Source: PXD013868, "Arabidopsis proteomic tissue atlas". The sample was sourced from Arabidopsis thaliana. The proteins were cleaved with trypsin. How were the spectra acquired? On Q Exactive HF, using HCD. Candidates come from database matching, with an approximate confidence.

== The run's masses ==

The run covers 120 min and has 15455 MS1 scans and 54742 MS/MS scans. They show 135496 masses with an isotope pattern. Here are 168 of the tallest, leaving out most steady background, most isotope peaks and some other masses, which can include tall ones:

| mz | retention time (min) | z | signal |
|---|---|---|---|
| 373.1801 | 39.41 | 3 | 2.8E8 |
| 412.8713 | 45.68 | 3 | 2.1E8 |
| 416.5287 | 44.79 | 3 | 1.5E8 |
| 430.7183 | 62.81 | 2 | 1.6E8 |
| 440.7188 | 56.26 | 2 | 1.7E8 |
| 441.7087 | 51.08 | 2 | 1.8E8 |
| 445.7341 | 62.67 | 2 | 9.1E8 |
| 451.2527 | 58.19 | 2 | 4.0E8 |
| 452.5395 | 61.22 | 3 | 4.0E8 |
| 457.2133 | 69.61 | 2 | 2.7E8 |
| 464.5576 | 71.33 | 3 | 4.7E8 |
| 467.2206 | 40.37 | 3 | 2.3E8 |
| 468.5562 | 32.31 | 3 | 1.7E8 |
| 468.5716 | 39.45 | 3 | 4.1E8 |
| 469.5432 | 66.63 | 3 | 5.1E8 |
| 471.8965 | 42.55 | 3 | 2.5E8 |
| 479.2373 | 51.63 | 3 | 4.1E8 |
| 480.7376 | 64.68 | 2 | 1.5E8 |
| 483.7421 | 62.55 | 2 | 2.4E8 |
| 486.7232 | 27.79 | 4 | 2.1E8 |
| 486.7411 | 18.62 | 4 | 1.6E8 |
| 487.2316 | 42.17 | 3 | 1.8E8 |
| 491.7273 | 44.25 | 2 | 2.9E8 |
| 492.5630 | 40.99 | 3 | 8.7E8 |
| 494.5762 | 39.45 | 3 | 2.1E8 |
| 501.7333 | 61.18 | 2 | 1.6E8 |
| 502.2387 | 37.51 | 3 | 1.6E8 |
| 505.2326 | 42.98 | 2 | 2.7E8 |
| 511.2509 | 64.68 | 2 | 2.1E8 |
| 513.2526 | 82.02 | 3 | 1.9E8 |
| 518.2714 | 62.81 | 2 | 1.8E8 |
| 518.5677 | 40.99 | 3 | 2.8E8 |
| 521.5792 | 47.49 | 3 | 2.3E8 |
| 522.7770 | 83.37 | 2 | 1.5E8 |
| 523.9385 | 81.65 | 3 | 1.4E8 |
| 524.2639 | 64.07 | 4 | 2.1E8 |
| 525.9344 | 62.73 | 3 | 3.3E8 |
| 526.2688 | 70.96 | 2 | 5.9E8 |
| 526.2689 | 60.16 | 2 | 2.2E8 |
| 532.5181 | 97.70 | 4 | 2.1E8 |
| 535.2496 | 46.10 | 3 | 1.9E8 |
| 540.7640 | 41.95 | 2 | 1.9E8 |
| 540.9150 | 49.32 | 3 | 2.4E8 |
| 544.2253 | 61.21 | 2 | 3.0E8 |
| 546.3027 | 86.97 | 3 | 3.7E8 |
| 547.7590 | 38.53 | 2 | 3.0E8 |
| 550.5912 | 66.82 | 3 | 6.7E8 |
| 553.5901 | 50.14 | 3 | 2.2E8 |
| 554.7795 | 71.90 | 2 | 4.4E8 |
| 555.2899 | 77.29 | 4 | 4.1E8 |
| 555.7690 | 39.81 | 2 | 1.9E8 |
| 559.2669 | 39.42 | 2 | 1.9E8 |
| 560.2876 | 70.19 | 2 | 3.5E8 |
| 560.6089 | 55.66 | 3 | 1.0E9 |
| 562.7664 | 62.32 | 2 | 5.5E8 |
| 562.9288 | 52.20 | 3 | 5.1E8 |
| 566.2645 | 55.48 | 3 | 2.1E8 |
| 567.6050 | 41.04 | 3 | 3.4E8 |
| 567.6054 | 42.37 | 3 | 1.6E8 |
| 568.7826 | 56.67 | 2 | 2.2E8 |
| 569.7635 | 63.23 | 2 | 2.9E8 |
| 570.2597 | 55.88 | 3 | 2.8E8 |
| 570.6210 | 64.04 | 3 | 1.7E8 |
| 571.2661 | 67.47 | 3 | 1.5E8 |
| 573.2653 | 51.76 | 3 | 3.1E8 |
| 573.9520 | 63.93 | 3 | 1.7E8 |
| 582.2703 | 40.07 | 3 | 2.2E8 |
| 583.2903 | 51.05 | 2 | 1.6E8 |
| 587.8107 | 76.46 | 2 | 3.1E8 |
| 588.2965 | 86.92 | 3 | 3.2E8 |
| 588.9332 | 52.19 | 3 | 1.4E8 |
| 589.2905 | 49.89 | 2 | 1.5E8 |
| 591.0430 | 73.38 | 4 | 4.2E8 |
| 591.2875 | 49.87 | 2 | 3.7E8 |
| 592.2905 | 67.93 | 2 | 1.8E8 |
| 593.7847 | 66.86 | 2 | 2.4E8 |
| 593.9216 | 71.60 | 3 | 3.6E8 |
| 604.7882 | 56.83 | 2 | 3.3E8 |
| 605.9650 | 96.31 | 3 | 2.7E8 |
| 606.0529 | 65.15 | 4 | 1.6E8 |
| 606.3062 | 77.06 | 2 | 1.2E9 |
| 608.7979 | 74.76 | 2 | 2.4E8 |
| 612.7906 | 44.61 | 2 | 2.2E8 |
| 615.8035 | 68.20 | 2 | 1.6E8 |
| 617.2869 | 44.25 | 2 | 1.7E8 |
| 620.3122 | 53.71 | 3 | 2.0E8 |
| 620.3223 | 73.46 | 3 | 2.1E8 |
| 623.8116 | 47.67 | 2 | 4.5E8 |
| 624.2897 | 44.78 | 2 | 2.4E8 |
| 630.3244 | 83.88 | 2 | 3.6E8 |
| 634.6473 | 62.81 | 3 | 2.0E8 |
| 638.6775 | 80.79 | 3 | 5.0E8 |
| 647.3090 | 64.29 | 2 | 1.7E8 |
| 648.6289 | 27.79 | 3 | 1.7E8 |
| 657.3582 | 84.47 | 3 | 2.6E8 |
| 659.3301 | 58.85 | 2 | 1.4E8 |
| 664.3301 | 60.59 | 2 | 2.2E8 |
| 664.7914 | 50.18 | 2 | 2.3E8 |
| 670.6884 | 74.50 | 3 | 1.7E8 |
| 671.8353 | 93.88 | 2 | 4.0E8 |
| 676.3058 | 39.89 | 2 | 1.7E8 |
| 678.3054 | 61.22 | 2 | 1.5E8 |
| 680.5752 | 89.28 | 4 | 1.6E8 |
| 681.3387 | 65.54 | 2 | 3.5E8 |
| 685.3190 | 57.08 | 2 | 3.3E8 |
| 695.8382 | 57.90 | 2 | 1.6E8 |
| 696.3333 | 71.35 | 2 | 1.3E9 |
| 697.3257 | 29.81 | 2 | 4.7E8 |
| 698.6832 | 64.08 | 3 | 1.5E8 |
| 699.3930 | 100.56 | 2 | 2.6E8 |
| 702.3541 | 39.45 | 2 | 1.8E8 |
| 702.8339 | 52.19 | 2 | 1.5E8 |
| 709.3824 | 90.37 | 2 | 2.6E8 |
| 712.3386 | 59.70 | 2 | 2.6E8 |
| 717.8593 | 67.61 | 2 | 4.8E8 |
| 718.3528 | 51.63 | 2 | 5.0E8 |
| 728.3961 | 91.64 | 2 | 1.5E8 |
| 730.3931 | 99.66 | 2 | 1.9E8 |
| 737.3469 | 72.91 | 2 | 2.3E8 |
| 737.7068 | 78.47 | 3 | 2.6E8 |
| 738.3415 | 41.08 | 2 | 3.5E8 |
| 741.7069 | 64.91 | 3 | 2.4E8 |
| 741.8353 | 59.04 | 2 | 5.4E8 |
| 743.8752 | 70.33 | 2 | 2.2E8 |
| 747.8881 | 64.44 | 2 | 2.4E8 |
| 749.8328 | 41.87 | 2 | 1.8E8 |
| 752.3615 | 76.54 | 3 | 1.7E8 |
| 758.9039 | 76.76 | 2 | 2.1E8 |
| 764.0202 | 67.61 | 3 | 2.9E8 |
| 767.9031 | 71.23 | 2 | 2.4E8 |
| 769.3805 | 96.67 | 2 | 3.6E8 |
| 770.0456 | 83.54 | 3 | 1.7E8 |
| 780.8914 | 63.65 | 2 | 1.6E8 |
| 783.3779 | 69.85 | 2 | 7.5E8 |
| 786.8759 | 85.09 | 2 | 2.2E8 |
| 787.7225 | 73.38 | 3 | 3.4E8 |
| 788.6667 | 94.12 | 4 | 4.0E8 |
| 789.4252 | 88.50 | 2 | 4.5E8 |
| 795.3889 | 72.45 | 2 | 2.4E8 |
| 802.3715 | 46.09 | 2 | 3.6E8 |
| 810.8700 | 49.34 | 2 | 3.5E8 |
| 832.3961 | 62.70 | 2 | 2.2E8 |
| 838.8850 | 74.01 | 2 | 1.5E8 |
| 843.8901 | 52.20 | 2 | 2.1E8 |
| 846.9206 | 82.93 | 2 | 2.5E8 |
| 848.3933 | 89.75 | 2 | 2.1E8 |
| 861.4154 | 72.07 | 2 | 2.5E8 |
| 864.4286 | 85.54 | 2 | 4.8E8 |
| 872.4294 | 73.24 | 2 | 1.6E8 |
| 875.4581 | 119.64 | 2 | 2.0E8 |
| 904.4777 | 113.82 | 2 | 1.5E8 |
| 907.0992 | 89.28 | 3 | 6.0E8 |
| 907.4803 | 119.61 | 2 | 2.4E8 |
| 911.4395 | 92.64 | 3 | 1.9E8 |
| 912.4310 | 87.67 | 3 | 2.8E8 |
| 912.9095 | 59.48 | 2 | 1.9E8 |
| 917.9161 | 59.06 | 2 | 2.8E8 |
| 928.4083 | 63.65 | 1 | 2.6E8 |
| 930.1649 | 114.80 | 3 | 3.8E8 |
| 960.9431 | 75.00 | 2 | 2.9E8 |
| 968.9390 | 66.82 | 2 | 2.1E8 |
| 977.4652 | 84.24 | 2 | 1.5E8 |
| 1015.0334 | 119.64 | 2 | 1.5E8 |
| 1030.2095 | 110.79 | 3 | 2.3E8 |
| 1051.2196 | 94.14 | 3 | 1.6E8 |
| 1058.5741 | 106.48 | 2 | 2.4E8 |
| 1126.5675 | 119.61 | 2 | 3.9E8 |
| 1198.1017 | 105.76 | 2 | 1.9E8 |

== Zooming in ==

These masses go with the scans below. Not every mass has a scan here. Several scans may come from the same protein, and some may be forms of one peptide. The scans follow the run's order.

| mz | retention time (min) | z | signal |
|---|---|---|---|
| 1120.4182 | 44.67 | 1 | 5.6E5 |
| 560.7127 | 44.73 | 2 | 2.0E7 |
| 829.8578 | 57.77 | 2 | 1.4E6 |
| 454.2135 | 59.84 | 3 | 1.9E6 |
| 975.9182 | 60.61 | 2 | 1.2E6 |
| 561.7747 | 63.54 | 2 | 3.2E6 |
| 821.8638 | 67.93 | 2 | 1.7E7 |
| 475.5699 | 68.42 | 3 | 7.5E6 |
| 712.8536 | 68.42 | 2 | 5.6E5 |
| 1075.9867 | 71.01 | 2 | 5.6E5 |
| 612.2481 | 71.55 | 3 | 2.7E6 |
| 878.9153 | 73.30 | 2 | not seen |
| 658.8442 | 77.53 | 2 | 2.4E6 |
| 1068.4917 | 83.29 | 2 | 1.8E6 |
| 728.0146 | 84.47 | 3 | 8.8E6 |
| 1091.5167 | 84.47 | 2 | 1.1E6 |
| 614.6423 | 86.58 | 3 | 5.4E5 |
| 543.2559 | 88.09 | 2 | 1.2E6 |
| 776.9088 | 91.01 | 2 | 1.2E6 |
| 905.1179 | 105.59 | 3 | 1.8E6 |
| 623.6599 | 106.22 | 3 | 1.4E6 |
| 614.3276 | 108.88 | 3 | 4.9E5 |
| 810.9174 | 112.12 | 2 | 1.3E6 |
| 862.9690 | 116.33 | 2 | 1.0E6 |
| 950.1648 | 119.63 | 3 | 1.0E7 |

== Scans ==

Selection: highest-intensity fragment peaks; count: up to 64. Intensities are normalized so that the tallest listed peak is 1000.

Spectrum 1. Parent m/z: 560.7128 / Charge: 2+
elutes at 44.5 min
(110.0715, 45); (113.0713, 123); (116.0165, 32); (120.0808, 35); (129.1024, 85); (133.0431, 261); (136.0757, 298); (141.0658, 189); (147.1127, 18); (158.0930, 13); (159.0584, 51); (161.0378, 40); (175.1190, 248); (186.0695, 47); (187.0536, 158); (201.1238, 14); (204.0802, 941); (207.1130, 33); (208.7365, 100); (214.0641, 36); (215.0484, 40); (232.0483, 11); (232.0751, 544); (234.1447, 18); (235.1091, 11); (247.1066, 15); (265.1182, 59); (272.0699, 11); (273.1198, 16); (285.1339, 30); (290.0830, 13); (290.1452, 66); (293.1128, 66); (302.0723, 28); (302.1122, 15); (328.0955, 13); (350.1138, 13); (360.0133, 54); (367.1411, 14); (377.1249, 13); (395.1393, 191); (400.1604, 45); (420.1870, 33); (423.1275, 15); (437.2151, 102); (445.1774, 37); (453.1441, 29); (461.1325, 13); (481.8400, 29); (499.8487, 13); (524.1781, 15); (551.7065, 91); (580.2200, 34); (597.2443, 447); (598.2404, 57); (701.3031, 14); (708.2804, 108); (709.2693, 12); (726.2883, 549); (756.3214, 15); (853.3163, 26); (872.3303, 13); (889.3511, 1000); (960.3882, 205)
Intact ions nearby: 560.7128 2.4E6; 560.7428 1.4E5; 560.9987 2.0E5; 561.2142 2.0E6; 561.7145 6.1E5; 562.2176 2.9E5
Best candidate: C(+57.02)AYEC(+57.02)FDR (confidence 99%)
From: Expressed protein (At2g31725, Q8RV68)
Assignments: 120.08 is immonium F | 133.04 is a1 | 136.08 is immonium Y | 158.09 is y1-NH3 | 175.12 is y1 | 204.08 is a2 | 207.11 is int AY-CO | 214.06 is b2-H2O | 232.08 is b2 | 235.11 is int AY | 265.12 is int YE-CO | 272.07 is int EC(+57.02)-H2O | 273.12 is y2-NH3 | 290.08 is int EC(+57.02) | 290.15 is y2 | 293.11 is int YE | 367.14 is a3 | 377.12 is b3-H2O | 395.14 is b3 | 420.19 is y3-NH3 | 437.22 is y3 | 445.18 is y6++ | 453.14 is int YEC(+57.02) | 524.18 is b4 | 551.71 is parent-H2O++ | 580.22 is y4-NH3 | 597.24 is y4 | 708.28 is y5-H2O | 726.29 is y5 | 872.33 is y6-NH3 | 889.35 is y6 | 960.39 is y7

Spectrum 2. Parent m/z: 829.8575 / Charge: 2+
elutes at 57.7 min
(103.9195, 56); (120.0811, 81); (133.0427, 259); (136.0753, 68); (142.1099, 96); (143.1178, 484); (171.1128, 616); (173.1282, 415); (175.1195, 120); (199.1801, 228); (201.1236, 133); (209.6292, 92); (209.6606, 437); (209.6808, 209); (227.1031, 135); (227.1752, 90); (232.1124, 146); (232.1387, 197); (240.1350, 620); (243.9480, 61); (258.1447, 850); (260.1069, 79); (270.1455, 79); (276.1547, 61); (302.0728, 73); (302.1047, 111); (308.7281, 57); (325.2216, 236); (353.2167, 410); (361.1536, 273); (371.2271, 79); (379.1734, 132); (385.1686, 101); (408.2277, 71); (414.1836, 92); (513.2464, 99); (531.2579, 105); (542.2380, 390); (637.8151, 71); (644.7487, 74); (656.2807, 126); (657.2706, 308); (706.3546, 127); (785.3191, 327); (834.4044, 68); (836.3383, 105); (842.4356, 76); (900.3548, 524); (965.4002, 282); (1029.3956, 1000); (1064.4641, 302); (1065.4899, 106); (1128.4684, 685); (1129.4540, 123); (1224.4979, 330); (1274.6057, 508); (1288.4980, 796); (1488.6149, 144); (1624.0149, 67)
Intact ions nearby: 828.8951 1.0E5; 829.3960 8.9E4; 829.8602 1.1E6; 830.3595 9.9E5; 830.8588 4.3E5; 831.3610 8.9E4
Best candidate: AVSLC(+57.02)VEDQDYM(+15.99)GR (confidence 99%)
From: Pyrophosphate--fructose 6-phosphate 1-phosphotransferase subunit alpha 1 (PFP-ALPHA1, Q9SYP2)
Assignments: 133.04 is immonium C(cam) | 136.08 is immonium Y | 143.12 is a2 | 171.11 is b2 | 173.13 is int SL-CO | 175.12 is y1 | 201.12 is int SL | 232.11 is int C(+57.02)V-CO | 232.14 is y2 | 240.14 is b3-H2O | 258.14 is b3 | 260.11 is int C(+57.02)V | 353.22 is b4-H2O | 361.15 is int SLC(+57.02) | 371.23 is b4 | 379.17 is y3 | 513.25 is b5-H2O | 531.26 is b5 | 542.24 is y4 | 644.75 is y10++ | 657.27 is y5 | 785.32 is y6 | 900.35 is y7 | 965.40 is y8-CH4SO | 1029.40 is y8 | 1064.46 is y9-CH4SO | 1128.47 is y9 | 1224.50 is y10-CH4SO | 1288.50 is y10 | 1488.61 is y12
Another precursor seems to contribute: TGPEPEDVQPTFADR, 2+, precursor 829.89. Ions: 385.17 is b4 | 706.35 is y6 | 834.40 is y7 | 1274.61 is y11

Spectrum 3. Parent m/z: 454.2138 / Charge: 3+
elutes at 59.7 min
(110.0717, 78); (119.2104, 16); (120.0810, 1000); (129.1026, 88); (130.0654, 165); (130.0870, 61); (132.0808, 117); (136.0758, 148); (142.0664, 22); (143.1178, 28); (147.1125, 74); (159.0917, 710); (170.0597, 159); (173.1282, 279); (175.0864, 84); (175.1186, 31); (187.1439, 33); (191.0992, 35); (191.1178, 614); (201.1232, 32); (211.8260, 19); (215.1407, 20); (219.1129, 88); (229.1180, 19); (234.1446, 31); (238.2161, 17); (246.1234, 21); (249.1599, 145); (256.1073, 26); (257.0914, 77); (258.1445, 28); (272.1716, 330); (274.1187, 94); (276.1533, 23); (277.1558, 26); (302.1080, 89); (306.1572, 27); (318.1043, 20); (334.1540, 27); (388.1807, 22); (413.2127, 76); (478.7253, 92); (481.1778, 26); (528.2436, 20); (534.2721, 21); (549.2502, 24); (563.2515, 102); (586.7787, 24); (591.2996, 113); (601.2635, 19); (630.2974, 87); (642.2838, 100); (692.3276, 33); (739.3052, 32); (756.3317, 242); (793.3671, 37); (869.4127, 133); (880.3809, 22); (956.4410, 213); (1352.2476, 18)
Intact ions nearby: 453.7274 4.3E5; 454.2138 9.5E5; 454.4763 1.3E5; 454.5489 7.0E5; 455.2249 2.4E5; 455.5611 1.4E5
Best candidate: AFWSINNDHEK (confidence 99%)
From: Tetratricopeptide repeat (TPR)-like superfamily protein (AN1_LOCUS497, A0A654E862)
Assignments: 110.07 is immonium H | 120.08 is immonium F | 129.10 is y1-H2O | 130.09 is y1-NH3 | 147.11 is y1 | 159.09 is immonium W | 173.13 is int SI-CO | 191.12 is a2 | 201.12 is int SI | 219.11 is b2 | 246.12 is int WS-CO | 256.11 is y4-NH3++ | 258.14 is y2-H2O | 274.12 is int WS | 276.15 is y2 | 334.15 is int FW | 413.21 is y3 | 478.73 is y8++ | 481.18 is int NNDH | 528.24 is y4 | 534.27 is int FWSI | 563.25 is y9-NH3++ | 642.28 is y5 | 739.31 is y6-NH3 | 756.33 is y6 | 869.41 is y7 | 956.44 is y8

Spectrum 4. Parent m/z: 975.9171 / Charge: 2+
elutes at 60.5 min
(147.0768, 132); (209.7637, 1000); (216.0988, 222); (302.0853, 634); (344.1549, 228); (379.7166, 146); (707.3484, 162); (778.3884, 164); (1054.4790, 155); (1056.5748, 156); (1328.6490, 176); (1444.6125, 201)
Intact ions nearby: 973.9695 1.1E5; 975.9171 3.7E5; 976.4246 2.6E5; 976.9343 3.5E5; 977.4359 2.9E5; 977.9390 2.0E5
Best candidate: SQQYFENEM(+15.99)AQFQER (confidence 90%)
From: Expressed protein (At2g31725, Q8RV68)
Assignments: 216.10 is b2 | 344.15 is b3 | 707.35 is y5 | 778.39 is y6 | 1054.48 is y8 | 1444.61 is y11

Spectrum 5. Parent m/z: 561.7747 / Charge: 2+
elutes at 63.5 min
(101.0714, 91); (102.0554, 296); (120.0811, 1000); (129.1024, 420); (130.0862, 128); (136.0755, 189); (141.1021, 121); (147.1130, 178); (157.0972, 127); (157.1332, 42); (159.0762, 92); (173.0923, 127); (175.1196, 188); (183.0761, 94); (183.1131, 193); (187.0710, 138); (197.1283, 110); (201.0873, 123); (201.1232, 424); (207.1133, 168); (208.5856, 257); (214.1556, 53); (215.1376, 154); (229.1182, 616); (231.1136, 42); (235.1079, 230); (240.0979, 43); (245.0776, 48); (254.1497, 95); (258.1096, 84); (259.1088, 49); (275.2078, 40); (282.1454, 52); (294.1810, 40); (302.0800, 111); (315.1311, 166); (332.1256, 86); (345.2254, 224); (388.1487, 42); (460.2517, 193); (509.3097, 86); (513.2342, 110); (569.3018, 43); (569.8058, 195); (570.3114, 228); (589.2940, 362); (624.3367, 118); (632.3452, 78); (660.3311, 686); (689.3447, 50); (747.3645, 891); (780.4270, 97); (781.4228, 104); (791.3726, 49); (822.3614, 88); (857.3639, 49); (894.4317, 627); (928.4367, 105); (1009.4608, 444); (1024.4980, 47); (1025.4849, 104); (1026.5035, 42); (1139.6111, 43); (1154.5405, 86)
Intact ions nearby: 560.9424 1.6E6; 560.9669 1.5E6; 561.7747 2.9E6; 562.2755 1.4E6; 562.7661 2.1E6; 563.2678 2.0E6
Best candidate: LDFSAEDAVR (confidence 99%)
From: Uncharacterized protein (At2g25605, A0A178VXZ8)
Assignments: 102.06 is immonium E | 120.08 is immonium F | 159.08 is int SA | 173.09 is int AE-CO | 175.12 is y1 | 183.08 is int AE-H2O | 187.07 is int DA | 201.09 is int AE | 201.12 is a2 | 207.11 is int FS-CO | 229.12 is b2 | 235.11 is int FS | 245.08 is int ED | 345.23 is y3 | 460.25 is y4 | 589.29 is y5 | 660.33 is y6 | 747.36 is y7 | 894.43 is y8 | 1009.46 is y9
Another precursor seems to contribute: VGEQLEDEGVDSFKK, 3+, precursor 560.61. Ions: 147.11 is y1 | 157.10 is b2 | 275.21 is y2 | 509.31 is y4 | 624.34 is y5 | 780.43 is y7 | 1024.50 is y9

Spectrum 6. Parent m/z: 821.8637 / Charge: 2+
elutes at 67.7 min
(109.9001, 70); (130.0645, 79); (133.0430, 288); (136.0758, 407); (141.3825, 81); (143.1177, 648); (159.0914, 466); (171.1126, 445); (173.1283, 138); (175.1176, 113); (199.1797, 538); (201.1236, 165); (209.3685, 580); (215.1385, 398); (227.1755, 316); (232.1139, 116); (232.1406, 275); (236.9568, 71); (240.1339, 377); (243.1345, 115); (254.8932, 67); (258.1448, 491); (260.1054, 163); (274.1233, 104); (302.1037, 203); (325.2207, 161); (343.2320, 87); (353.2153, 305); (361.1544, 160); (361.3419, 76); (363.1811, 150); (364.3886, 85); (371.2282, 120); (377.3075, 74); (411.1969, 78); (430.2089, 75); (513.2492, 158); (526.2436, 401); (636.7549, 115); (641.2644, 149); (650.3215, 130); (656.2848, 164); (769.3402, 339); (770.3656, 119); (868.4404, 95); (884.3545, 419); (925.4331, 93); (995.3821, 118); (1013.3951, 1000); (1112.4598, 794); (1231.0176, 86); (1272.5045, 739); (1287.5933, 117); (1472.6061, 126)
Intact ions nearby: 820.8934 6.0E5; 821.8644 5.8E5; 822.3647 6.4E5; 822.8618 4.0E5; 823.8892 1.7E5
Relative to scan 2, this peptide measures about 15.99 Da lighter. The peaks in common include scan 2's b2, b3, b4, y1 and y2. Moved by the same mass: that scan's y3 to 363.18, y4 to 526.24, y6 to 769.34, y7 to 884.35, y8 to 1013.40.
Best candidate: AVSLC(+57.02)VEDQDYMGR (confidence 99%)
From: Pyrophosphate--fructose 6-phosphate 1-phosphotransferase subunit alpha 1 (PFP-ALPHA1, Q9SYP2)
Assignments: 133.04 is immonium C(cam) | 136.08 is immonium Y | 143.12 is a2 | 171.11 is b2 | 173.13 is int SL-CO | 175.12 is y1 | 201.12 is int SL | 232.14 is y2 | 240.13 is b3-H2O | 258.14 is b3 | 260.11 is int C(+57.02)V | 274.12 is int LC(+57.02) | 343.23 is a4 | 353.22 is b4-H2O | 361.15 is int SLC(+57.02) | 363.18 is y3 | 371.23 is b4 | 513.25 is b5-H2O | 526.24 is y4 | 636.75 is y10++ | 641.26 is y5 | 769.34 is y6 | 884.35 is y7 | 995.38 is y8-H2O | 1013.40 is y8 | 1112.46 is y9 | 1272.50 is y10 | 1472.61 is y12

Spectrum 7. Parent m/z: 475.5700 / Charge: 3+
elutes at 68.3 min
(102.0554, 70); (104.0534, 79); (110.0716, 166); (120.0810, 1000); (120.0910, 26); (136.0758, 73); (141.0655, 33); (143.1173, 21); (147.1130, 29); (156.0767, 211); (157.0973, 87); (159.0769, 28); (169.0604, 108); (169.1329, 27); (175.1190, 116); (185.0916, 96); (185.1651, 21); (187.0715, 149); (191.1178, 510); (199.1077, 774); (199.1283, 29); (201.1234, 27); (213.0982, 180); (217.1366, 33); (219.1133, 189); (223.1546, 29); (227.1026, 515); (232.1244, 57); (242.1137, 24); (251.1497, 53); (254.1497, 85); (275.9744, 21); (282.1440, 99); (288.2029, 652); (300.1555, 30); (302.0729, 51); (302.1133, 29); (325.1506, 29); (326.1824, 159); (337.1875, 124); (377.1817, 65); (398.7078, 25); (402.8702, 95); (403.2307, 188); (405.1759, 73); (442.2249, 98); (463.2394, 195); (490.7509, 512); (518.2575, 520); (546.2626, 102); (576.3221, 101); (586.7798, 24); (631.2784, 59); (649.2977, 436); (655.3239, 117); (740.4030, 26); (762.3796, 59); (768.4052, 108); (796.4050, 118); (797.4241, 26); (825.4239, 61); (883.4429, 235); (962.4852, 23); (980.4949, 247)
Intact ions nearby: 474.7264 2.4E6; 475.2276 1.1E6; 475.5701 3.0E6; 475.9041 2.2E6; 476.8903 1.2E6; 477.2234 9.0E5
Best candidate: FAPEPSGYLHIGH (confidence 99%)
From: Glutamate--tRNA ligase, cytoplasmic (At5g26710, O82462)
Assignments: 102.06 is immonium E | 110.07 is immonium H | 120.08 is immonium F | 136.08 is immonium Y | 156.08 is y1 | 157.10 is int PS-CO | 185.09 is int PS | 191.12 is a2 | 199.11 is int PE-CO | 213.10 is y2 | 219.11 is b2 | 223.15 is int LH-CO | 227.10 is int PE | 232.12 is y4++ | 242.11 is int PSG | 251.15 is int LH | 326.18 is y3 | 398.71 is y7++ | 402.87 is y11+++ | 405.18 is int PSGY | 442.22 is y8++ | 463.24 is y4 | 490.75 is y9++ | 518.26 is int PSGYL | 546.26 is y10-H2O++ | 576.32 is y5 | 655.32 is int PSGYLH | 796.41 is y7 | 883.44 is y8 | 962.49 is y9-H2O | 980.49 is y9

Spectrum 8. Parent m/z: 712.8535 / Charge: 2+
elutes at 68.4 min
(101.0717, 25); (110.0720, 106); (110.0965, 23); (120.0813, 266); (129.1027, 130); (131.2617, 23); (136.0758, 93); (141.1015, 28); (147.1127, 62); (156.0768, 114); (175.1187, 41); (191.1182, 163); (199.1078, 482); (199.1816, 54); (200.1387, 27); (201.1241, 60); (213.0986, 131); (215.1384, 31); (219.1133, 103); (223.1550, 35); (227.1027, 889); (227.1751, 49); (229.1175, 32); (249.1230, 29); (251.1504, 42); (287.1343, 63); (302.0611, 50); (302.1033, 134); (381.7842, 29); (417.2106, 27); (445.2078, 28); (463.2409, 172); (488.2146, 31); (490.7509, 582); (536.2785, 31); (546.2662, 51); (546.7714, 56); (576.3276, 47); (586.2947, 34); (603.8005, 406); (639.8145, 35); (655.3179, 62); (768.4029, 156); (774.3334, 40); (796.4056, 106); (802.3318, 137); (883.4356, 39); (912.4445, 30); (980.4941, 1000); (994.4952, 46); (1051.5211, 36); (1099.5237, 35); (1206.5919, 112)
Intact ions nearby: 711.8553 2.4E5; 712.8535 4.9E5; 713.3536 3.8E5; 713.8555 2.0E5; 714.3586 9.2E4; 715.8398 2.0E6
Same neutral mass as scan 7, at another charge and at about the same time. Recurring here: scan 7's y1, y2, y4, y5, y7, y8, y9 and y9++.
Best candidate: FAPEPSGYLHIGH (confidence 99%)
From: Glutamate--tRNA ligase, cytoplasmic (At5g26710, O82462)
Assignments: 110.07 is immonium H | 120.08 is immonium F | 136.08 is immonium Y | 156.08 is y1 | 191.12 is a2 | 199.11 is int PE-CO | 213.10 is y2 | 219.11 is b2 | 223.16 is int LH-CO | 227.10 is int PE | 251.15 is int LH | 417.21 is a4 | 445.21 is b4 | 463.24 is y4 | 490.75 is y9++ | 546.27 is y10-H2O++ | 546.77 is y10-H2O++ M+1 | 576.33 is y5 | 603.80 is y11++ | 655.32 is int PSGYLH | 796.41 is y7 | 883.44 is y8 | 980.49 is y9 | 1099.52 is b10 | 1206.59 is y11

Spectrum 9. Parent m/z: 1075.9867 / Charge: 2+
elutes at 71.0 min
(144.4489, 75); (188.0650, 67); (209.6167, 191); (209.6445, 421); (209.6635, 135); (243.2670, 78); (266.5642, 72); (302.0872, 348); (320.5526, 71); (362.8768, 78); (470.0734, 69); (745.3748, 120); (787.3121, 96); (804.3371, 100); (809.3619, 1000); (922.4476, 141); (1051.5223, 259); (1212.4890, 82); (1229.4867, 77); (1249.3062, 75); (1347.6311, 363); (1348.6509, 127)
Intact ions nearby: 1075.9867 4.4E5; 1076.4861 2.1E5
Best candidate: TSGDVETNPNDVLPEGFM(+15.99)GR (confidence 60%)
From: Flavonol 3-O-glucosyltransferase UGT71C4 (UGT71C4, Q9LML6), if the peptide is right
Assignments: 787.31 is b8-NH3 | 804.34 is b8 | 809.36 is y7 | 922.45 is y8 | 1212.49 is b12-NH3 | 1347.63 is y12

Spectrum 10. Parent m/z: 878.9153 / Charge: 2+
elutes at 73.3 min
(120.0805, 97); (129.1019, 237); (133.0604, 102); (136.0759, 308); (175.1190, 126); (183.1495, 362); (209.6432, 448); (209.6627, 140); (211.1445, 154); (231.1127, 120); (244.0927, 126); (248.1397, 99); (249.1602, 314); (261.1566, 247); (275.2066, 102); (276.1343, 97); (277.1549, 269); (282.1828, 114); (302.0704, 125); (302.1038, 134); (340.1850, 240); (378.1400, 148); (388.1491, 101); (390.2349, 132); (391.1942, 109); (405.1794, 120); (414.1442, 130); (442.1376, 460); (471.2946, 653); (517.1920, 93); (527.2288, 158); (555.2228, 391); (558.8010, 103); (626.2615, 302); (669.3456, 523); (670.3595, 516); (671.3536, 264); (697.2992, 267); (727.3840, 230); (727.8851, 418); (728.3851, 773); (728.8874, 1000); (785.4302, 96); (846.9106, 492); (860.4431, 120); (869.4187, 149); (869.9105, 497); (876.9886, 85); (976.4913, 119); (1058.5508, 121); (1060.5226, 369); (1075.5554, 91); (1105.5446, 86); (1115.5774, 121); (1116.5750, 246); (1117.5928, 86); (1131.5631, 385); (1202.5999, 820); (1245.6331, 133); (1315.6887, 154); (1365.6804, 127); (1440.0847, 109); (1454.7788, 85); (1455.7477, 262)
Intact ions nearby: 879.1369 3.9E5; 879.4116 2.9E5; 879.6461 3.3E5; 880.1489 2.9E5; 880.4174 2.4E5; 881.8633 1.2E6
Best candidate: (+42.01)-M(+15.99)DHIAAAEEQIVSER (confidence 99%)
From: Expressed protein (At2g31725, Q8RV68)
Assignments: 175.12 is y1 | 378.14 is b3-CH4SO | 391.19 is y3 | 414.14 is a3 | 442.14 is b3 | 527.23 is a4 | 555.22 is b4 | 626.26 is b5 | 697.30 is b6 | 846.91 is parent-CH4SO++ | 860.44 is y7 | 869.91 is parent-H2O++ | 1060.52 is y9 | 1131.56 is y10 | 1202.60 is y11 | 1315.69 is y12

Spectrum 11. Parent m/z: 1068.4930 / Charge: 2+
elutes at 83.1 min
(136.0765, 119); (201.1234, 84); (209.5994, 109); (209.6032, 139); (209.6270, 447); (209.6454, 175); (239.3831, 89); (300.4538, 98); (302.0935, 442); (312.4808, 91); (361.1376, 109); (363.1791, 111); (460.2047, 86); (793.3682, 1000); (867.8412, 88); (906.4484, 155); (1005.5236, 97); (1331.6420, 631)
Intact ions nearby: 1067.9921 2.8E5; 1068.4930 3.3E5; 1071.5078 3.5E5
Best candidate: TSGDVETNPNDVLPEGFMGR at M+1 (confidence 90%)
From: Flavonol 3-O-glucosyltransferase UGT71C4 (UGT71C4, Q9LML6)
Assignments: 361.14 is b4 | 363.18 is y3 | 460.20 is b5 | 793.37 is y7 | 906.45 is y8 | 1005.52 is y9 | 1331.64 is y12

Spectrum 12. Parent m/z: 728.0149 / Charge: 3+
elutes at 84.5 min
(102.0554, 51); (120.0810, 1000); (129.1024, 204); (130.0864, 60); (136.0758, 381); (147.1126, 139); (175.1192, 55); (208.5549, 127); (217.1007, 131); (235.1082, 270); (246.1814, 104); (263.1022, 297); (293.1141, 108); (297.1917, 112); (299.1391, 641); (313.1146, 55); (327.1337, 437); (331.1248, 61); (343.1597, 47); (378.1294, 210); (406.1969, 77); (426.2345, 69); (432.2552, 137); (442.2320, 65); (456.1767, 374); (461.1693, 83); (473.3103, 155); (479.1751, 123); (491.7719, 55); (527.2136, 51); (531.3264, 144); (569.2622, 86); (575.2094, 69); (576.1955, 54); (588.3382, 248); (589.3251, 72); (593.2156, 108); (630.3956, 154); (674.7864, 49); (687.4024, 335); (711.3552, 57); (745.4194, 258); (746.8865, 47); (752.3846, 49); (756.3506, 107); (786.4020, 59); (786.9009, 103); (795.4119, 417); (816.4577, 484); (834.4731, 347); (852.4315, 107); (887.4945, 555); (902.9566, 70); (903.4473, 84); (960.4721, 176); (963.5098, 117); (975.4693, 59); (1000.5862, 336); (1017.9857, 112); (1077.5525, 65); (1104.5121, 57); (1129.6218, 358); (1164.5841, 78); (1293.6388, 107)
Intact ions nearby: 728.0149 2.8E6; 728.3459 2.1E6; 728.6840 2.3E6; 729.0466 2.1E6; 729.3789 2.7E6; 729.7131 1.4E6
Best candidate: FDDTNPAKESNEFVDNLVK (confidence 99%)
From: Glutamate--tRNA ligase, cytoplasmic (At5g26710, O82462)
Assignments: 102.06 is immonium E | 120.08 is immonium F | 129.10 is y1-H2O | 130.09 is y1-NH3 | 147.11 is y1 | 235.11 is a2 | 246.18 is y2 | 263.10 is b2 | 297.19 is int PAK | 313.11 is int DTN-H2O | 331.12 is int DTN | 343.16 is int DNL | 378.13 is b3 | 426.23 is int PAKE | 442.23 is int VDNL | 461.17 is b4-H2O | 473.31 is y4 | 479.18 is b4 | 575.21 is b5-H2O | 576.20 is b5-NH3 | 588.34 is y5 | 593.22 is b5 | 674.79 is b12++ | 687.40 is y6 | 746.89 is y13++ | 786.40 is y14-H2O++ | 786.90 is y14-NH3++ | 795.41 is y14++ | 816.46 is y7-H2O | 834.47 is y7 | 852.43 is y15++ | 902.96 is y16++ | 960.47 is y17++ | 963.51 is y8 | 1017.99 is y18++ | 1077.55 is y9 | 1164.58 is y10 | 1293.64 is y11

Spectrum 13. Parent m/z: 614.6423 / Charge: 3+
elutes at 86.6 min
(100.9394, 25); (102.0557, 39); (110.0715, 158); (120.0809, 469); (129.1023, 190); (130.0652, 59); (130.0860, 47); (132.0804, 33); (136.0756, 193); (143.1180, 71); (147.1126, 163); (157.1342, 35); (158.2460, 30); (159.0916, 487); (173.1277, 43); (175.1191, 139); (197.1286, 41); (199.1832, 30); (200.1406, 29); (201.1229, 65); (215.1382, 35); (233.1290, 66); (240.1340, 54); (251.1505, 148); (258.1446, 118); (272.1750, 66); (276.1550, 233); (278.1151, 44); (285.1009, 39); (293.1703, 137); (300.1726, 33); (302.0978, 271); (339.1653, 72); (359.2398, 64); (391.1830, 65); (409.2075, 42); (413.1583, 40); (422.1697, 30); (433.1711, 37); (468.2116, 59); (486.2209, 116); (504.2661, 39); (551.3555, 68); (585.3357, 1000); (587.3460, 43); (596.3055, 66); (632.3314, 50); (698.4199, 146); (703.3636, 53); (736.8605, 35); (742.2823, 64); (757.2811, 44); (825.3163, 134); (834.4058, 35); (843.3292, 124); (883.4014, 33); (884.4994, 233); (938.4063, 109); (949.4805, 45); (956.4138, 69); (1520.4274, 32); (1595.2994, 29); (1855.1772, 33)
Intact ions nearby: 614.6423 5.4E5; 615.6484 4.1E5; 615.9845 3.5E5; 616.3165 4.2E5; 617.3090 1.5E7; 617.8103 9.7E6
Best candidate: M(+15.99)HQEAETIWIPELAR at M+2 (confidence 98%)
From: At5g11330 (At5g11330, Q9LFM4)
Assignments: 102.06 is immonium E | 110.07 is immonium H | 159.09 is immonium W | 175.12 is y1 | 197.13 is int TI-H2O | 215.14 is int TI | 272.18 is int IW-CO | 285.10 is b2 | 293.17 is y5++ | 300.17 is int IW | 359.24 is y3 | 413.16 is b3 | 422.17 is b7++ | 585.34 is y5 | 698.42 is y6 | 742.28 is b6 | 825.32 is b7-H2O | 843.33 is b7 | 884.50 is y7 | 938.41 is b8-H2O | 956.41 is b8

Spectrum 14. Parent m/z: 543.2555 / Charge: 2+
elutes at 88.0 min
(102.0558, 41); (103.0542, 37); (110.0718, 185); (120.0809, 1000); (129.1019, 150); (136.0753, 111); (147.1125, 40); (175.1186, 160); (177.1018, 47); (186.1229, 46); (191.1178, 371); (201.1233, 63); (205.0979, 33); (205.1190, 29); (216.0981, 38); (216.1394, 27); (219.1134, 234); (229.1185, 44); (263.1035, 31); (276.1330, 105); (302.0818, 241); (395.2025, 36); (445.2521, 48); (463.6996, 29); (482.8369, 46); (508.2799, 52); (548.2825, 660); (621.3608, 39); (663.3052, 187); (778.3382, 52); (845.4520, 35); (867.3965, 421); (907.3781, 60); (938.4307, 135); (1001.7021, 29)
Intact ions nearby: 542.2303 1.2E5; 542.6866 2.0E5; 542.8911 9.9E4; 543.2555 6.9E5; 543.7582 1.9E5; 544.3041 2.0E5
Best candidate: FAGFDPFER (confidence 99%)
From: Uncharacterized protein (At2g25605, A0A178VXZ8)
Assignments: 102.06 is immonium E | 120.08 is immonium F | 175.12 is y1 | 177.10 is int GF-CO | 191.12 is a2 | 205.10 is int GF | 219.11 is b2 | 263.10 is int FD | 276.13 is b3 | 548.28 is y4 | 663.31 is y5 | 867.40 is y7 | 938.43 is y8
Another precursor seems to contribute: DIRYDDEVITM(+15.99)LK, 3+, precursor 542.94. Ions: 147.11 is y1 | 229.12 is b2 | 508.28 is y4 | 621.36 is y5 | 778.34 is b6 | 907.38 is b7

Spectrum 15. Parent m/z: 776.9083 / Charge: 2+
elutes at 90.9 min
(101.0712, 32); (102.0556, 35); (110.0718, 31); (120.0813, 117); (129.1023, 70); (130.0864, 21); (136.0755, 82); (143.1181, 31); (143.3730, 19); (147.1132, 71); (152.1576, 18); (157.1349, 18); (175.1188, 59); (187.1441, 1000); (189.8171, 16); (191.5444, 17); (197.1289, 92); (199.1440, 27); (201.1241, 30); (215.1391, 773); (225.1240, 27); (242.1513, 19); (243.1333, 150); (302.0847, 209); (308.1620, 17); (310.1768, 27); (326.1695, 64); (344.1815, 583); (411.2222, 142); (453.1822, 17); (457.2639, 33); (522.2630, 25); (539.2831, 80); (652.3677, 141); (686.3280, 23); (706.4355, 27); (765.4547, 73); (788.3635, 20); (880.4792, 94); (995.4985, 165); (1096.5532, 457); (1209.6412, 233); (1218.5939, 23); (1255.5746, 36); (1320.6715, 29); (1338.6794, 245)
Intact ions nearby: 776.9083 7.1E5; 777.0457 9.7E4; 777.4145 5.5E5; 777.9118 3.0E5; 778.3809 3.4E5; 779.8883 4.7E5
Best candidate: TLEITDDILQTYK (confidence 98%)
From: Pyrophosphate--fructose 6-phosphate 1-phosphotransferase subunit alpha 1 (PFP-ALPHA1, Q9SYP2)
Assignments: 101.07 is immonium Q | 102.06 is immonium E | 129.10 is y1-H2O | 130.09 is y1-NH3 | 136.08 is immonium Y | 147.11 is y1 | 187.14 is a2 | 197.13 is b2-H2O | 215.14 is b2 | 225.12 is int LE-H2O | 242.15 is int LQ | 243.13 is int LE | 310.18 is y2 | 326.17 is b3-H2O | 344.18 is b3 | 411.22 is y3 | 457.26 is b4 | 539.28 is y4 | 652.37 is y5 | 765.45 is y6 | 788.36 is b7 | 880.48 is y7 | 995.50 is y8 | 1096.55 is y9 | 1209.64 is y10 | 1320.67 is y11-H2O | 1338.68 is y11

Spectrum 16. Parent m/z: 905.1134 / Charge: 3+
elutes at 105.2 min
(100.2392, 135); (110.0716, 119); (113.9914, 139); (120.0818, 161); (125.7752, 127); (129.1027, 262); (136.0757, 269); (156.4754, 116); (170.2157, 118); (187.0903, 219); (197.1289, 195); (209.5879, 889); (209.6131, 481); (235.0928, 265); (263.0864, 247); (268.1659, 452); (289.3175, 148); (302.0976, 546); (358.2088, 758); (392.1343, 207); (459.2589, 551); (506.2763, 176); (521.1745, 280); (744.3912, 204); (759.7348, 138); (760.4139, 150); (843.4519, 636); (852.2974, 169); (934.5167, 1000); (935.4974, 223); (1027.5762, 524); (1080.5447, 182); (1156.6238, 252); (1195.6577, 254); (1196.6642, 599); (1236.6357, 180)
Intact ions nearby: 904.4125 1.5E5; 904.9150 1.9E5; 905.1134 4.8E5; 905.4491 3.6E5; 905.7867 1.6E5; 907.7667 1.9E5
Best candidate: KTFYTQDPVVGYTDYPFLAPFSR at M+1 (confidence 60%)
From: 12-oxophytodienoate reductase 3 (OPR3, Q9FUP0), if the peptide is right
Assignments: 120.08 is immonium F | 136.08 is immonium Y | 506.28 is y4 | 934.52 is y8 | 1080.54 is b9 | 1236.64 is b11

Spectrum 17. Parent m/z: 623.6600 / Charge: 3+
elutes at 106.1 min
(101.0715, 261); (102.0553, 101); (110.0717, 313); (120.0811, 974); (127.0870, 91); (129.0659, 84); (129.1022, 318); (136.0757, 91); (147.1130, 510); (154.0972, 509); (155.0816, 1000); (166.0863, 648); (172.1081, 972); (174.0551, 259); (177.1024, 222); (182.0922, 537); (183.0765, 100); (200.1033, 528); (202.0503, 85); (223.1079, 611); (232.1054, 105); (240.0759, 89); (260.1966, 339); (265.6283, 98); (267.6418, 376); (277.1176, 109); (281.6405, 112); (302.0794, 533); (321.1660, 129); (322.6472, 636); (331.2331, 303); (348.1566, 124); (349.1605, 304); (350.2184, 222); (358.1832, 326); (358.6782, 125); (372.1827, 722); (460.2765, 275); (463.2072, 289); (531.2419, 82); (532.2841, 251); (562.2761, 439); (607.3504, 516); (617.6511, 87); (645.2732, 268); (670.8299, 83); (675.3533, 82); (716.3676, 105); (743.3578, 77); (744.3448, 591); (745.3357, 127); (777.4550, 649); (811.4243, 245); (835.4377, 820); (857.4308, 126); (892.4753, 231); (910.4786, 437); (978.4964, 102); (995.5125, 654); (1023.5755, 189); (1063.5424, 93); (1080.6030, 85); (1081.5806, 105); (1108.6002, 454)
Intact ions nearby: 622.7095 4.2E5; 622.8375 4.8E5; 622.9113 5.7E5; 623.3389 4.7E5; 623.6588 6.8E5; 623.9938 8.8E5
Best candidate: QAPGGHNVIW(+31.99)GLFEALK (confidence 90%)
From: Pyrophosphate--fructose 6-phosphate 1-phosphotransferase subunit alpha 1 (PFP-ALPHA1, Q9SYP2)
Assignments: 101.07 is a1 | 102.06 is immonium E | 110.07 is immonium H | 120.08 is immonium F | 127.09 is int PG-CO | 129.10 is y1-H2O | 147.11 is y1 | 155.08 is int PG | 172.11 is a2 | 182.09 is b2-H2O | 183.08 is b2-NH3 | 200.10 is b2 | 260.20 is y2 | 265.63 is b6-H2O++ | 277.12 is int FE | 322.65 is b7-H2O++ | 331.23 is y3 | 348.16 is int FEA | 349.16 is int PGGH | 372.18 is b8-H2O++ | 460.28 is y4 | 463.21 is int PGGHN | 562.28 is int PGGHNV | 607.35 is y5 | 617.65 is parent-H2O+++ | 645.27 is b7-NH3 | 743.36 is b8-H2O | 744.34 is b8-NH3 | 777.46 is y7 | 835.44 is y15++ | 857.43 is b9-NH3 | 978.50 is y8-NH3 | 995.51 is y8 | 1108.60 is y9

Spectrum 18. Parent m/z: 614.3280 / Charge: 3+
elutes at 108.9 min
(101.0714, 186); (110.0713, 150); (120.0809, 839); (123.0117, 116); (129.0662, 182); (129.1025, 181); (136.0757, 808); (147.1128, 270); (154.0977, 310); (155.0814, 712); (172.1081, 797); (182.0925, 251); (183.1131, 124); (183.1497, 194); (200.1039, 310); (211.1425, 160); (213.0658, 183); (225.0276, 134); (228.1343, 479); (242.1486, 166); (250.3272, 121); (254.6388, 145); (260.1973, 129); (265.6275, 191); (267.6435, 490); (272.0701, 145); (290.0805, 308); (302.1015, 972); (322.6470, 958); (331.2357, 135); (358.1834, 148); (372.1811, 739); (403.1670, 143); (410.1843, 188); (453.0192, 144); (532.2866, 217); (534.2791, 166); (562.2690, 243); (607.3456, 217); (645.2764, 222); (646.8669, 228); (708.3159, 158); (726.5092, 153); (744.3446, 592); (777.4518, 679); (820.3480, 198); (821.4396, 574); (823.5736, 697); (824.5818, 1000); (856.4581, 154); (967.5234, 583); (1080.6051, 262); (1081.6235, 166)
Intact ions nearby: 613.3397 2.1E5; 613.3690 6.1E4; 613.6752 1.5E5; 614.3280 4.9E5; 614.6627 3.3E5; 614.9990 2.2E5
Against scan 17, the neutral mass is about 28.00 Da lighter. The peaks in common include scan 17's b2, y1, y2, y3, y5 and y7. Shifted by that mass, divided by the ion's charge: that scan's y8 to 967.52, y9 to 1080.61, y15++ to 821.44.
Best candidate: QAPGGHNVIW(+3.99)GLFEALK (confidence 90%)
From: Pyrophosphate--fructose 6-phosphate 1-phosphotransferase subunit alpha 1 (PFP-ALPHA1, Q9SYP2)
Assignments: 101.07 is a1 | 110.07 is immonium H | 120.08 is immonium F | 129.10 is y1-H2O | 147.11 is y1 | 155.08 is int PG | 172.11 is a2 | 182.09 is b2-H2O | 200.10 is b2 | 260.20 is y2 | 265.63 is b6-H2O++ | 322.65 is b7-H2O++ | 331.24 is y3 | 372.18 is b8-H2O++ | 532.29 is y9-NH3++ | 607.35 is y5 | 645.28 is b7-NH3 | 744.34 is b8-NH3 | 777.45 is y7 | 821.44 is y15++ | 967.52 is y8 | 1080.61 is y9

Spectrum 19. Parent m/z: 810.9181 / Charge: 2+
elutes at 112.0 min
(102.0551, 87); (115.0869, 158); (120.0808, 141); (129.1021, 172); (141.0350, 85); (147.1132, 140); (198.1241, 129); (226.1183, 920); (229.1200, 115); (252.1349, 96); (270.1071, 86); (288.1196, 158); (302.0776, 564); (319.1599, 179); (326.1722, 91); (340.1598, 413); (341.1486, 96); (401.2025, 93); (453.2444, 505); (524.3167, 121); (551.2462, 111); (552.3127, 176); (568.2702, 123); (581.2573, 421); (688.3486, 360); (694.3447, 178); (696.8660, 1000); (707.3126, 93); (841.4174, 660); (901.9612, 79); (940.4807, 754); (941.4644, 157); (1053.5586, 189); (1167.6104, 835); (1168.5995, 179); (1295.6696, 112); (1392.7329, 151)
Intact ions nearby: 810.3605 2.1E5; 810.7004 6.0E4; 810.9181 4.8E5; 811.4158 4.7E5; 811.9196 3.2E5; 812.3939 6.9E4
Best candidate: LDPQNLVFIFDGDK (confidence 99%)
From: RING-type E3 ubiquitin transferase (AT9943_LOCUS4938, A0A7G2E7C7)
Assignments: 120.08 is immonium F | 129.10 is y1-H2O | 147.11 is y1 | 198.12 is int PQ-CO | 226.12 is int PQ | 229.12 is b2 | 319.16 is y3 | 326.17 is b3 | 341.15 is int DPQ | 453.24 is int PQNL | 551.25 is b5-NH3 | 552.31 is int PQNLV | 568.27 is b5 | 581.26 is y5 | 688.35 is y12-NH3++ | 694.34 is y6 | 696.87 is y12++ | 841.42 is y7 | 940.48 is y8 | 1053.56 is y9 | 1167.61 is y10 | 1295.67 is y11 | 1392.73 is y12

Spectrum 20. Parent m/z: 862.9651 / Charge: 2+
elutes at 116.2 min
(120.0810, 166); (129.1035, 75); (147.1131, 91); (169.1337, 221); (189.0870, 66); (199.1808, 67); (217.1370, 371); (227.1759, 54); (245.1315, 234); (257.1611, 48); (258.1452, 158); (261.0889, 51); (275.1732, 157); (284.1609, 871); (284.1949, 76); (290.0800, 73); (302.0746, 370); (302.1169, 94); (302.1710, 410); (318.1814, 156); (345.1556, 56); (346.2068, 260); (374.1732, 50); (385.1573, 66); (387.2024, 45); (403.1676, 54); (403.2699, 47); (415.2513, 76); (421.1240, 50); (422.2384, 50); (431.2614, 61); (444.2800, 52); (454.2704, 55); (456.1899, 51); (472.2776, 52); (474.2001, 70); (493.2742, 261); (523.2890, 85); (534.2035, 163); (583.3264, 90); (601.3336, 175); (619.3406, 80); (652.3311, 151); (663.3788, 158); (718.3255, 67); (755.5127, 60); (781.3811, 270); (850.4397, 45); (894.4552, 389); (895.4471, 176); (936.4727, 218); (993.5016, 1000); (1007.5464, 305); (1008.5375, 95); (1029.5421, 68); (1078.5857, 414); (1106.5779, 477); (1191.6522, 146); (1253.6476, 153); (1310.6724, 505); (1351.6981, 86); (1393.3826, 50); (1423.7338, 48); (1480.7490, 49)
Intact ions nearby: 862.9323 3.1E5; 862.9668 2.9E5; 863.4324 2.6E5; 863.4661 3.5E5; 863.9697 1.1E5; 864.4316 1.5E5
Best candidate: STLLGFLGGSEGLFAQK (confidence 99%)
From: Pyrophosphate--fructose 6-phosphate 1-phosphotransferase subunit alpha 1 (PFP-ALPHA1, Q9SYP2)
Assignments: 120.08 is immonium F | 147.11 is y1 | 189.09 is b2 | 199.18 is int LL-CO | 227.18 is int LL | 257.16 is y2-H2O | 258.15 is y2-NH3 | 275.17 is y2 | 284.16 is b3-H2O | 284.19 is int LLG | 302.17 is b3 | 318.18 is int LGF | 346.21 is y3 | 415.25 is b4 | 431.26 is int LLGF | 444.28 is a5 | 454.27 is b5-H2O | 472.28 is b5 | 493.27 is y4 | 601.33 is b6-H2O | 619.34 is b6 | 663.38 is y6 | 936.47 is y9 | 993.50 is y10 | 1106.58 is y11 | 1253.65 is y12 | 1310.67 is y13 | 1423.73 is y14
Another precursor seems to contribute: LMEC(+57.02)LAILEETFQK, 2+, precursor 862.93. Ions: 245.13 is b2 | 374.17 is b3 | 422.24 is y3 | 523.29 is y4 | 534.20 is b4 | 652.33 is y5 | 718.33 is b6 | 894.46 is y7 | 1191.65 is y10

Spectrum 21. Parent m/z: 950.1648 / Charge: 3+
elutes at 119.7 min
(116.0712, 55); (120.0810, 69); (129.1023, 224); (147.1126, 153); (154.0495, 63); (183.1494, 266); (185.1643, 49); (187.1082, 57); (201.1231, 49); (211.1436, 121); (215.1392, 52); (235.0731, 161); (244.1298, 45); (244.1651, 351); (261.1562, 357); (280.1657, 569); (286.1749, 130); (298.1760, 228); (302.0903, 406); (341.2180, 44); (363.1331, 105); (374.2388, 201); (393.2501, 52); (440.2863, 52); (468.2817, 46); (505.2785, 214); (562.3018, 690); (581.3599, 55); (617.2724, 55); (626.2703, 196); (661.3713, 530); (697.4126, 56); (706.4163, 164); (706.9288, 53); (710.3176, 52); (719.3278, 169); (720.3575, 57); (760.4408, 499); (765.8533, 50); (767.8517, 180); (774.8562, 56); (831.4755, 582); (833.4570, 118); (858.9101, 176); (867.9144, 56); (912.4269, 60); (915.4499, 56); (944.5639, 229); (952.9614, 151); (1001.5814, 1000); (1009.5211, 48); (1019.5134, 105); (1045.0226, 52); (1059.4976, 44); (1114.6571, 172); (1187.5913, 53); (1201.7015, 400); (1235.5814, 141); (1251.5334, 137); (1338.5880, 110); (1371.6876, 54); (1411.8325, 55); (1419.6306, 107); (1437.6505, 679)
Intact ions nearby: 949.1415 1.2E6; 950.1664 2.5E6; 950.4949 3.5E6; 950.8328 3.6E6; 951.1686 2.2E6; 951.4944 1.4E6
Best candidate: VSPAIDHLDATDSDPLSLGLAVVGMLNK (confidence 99%)
From: 12-oxophytodienoate reductase 3 (OPR3, Q9FUP0)
Assignments: 129.10 is y1-H2O | 147.11 is y1 | 183.15 is int PL-CO | 187.11 is b2 | 201.12 is int LS | 211.14 is int PL | 244.13 is y2-NH3 | 261.16 is y2 | 280.17 is int PLS-H2O | 298.18 is int PLS | 341.22 is int GLAV | 374.24 is y3 | 440.29 is a5 | 468.28 is b5 | 505.28 is y4 | 562.30 is y5 | 661.37 is y6 | 697.41 is y14-H2O++ | 706.42 is y14++ | 710.32 is b14-H2O++ | 719.33 is b14++ | 720.36 is b7 | 760.44 is y7 | 767.85 is b15++ | 831.48 is y8 | 833.46 is b8 | 858.91 is b17-H2O++ | 867.91 is b17++ | 915.45 is b18-H2O++ | 944.56 is y9 | 952.96 is b19++ | 1001.58 is y10 | 1009.52 is b20++ | 1019.51 is b10 | 1045.02 is b21++ | 1114.66 is y11 | 1201.70 is y12 | 1235.58 is b12 | 1411.83 is y14 | 1419.63 is b14-H2O | 1437.65 is b14

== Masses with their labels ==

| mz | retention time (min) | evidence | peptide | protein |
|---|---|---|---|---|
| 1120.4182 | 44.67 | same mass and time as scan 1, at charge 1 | C(+57.02)AYEC(+57.02)FDR | Expressed protein (Q8RV68) |
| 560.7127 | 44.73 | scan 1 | C(+57.02)AYEC(+57.02)FDR | Expressed protein (Q8RV68) |
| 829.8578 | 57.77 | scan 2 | AVSLC(+57.02)VEDQDYM(+15.99)GR | PFP-ALPHA1 |
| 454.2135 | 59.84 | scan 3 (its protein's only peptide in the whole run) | AFWSINNDHEK | Tetratricopeptide repeat (TPR)-like superfamily protein (A0A654E862) (rests on one peptide) |
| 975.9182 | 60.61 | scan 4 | SQQYFENEM(+15.99)AQFQER | Expressed protein (Q8RV68) |
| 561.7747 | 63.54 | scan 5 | LDFSAEDAVR | Uncharacterized protein (A0A178VXZ8) |
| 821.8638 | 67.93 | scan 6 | AVSLC(+57.02)VEDQDYMGR | PFP-ALPHA1 |
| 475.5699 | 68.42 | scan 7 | FAPEPSGYLHIGH | At5g26710 |
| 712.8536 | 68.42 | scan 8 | FAPEPSGYLHIGH | At5g26710 |
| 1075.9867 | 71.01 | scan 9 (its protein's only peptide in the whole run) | TSGDVETNPNDVLPEGFM(+15.99)GR (uncertain) | UGT71C4, if the peptide is right (rests on one peptide) |
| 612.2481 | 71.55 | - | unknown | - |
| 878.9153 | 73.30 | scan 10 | (+42.01)-M(+15.99)DHIAAAEEQIVSER | Expressed protein (Q8RV68) |
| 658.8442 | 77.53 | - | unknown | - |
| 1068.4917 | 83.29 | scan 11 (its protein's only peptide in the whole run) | TSGDVETNPNDVLPEGFMGR at M+1 | UGT71C4 (rests on one peptide) |
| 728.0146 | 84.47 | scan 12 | FDDTNPAKESNEFVDNLVK | At5g26710 |
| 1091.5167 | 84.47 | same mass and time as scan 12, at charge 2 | FDDTNPAKESNEFVDNLVK | At5g26710 |
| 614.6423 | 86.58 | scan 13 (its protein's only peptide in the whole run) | M(+15.99)HQEAETIWIPELAR at M+2 | At5g11330 (Q9LFM4) (rests on one peptide) |
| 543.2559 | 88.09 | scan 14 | FAGFDPFER | Uncharacterized protein (A0A178VXZ8) |
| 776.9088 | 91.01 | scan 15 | TLEITDDILQTYK | PFP-ALPHA1 |
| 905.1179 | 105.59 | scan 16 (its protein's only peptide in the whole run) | KTFYTQDPVVGYTDYPFLAPFSR at M+1 (uncertain) | OPR3, if the peptide is right (rests on one peptide) |
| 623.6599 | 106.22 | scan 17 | QAPGGHNVIW(+31.99)GLFEALK | PFP-ALPHA1 |
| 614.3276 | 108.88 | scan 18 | QAPGGHNVIW(+3.99)GLFEALK | PFP-ALPHA1 |
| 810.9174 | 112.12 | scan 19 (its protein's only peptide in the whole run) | LDPQNLVFIFDGDK | RING-type E3 ubiquitin transferase (A0A7G2E7C7) (rests on one peptide) |
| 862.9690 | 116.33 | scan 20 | STLLGFLGGSEGLFAQK | PFP-ALPHA1 |
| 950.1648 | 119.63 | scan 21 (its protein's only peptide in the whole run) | VSPAIDHLDATDSDPLSLGLAVVGMLNK | OPR3 (rests on one peptide) |

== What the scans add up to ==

- Scans 1, 4 and 10: 3 peptides of Expressed protein (At2g31725, Q8RV68). These scans cover residues 1-15, 49-56 and 77-91 of its 149 residues.
- Scans 2, 6, 15, 17, 18 and 20: 4 peptides of Pyrophosphate--fructose 6-phosphate 1-phosphotransferase subunit alpha 1 (PFP-ALPHA1, Q9SYP2). These scans cover residues 97-113, 119-148 and 554-567 of its 614 residues.
- Scans 5 and 14: 2 peptides of Uncharacterized protein (At2g25605, A0A178VXZ8). These scans cover residues 61-70 and 94-102 of its 200 residues.
- Scans 7, 8 and 12: 2 peptides of Glutamate--tRNA ligase, cytoplasmic (At5g26710, O82462). These scans cover residues 218-230 and 252-270 of its 719 residues.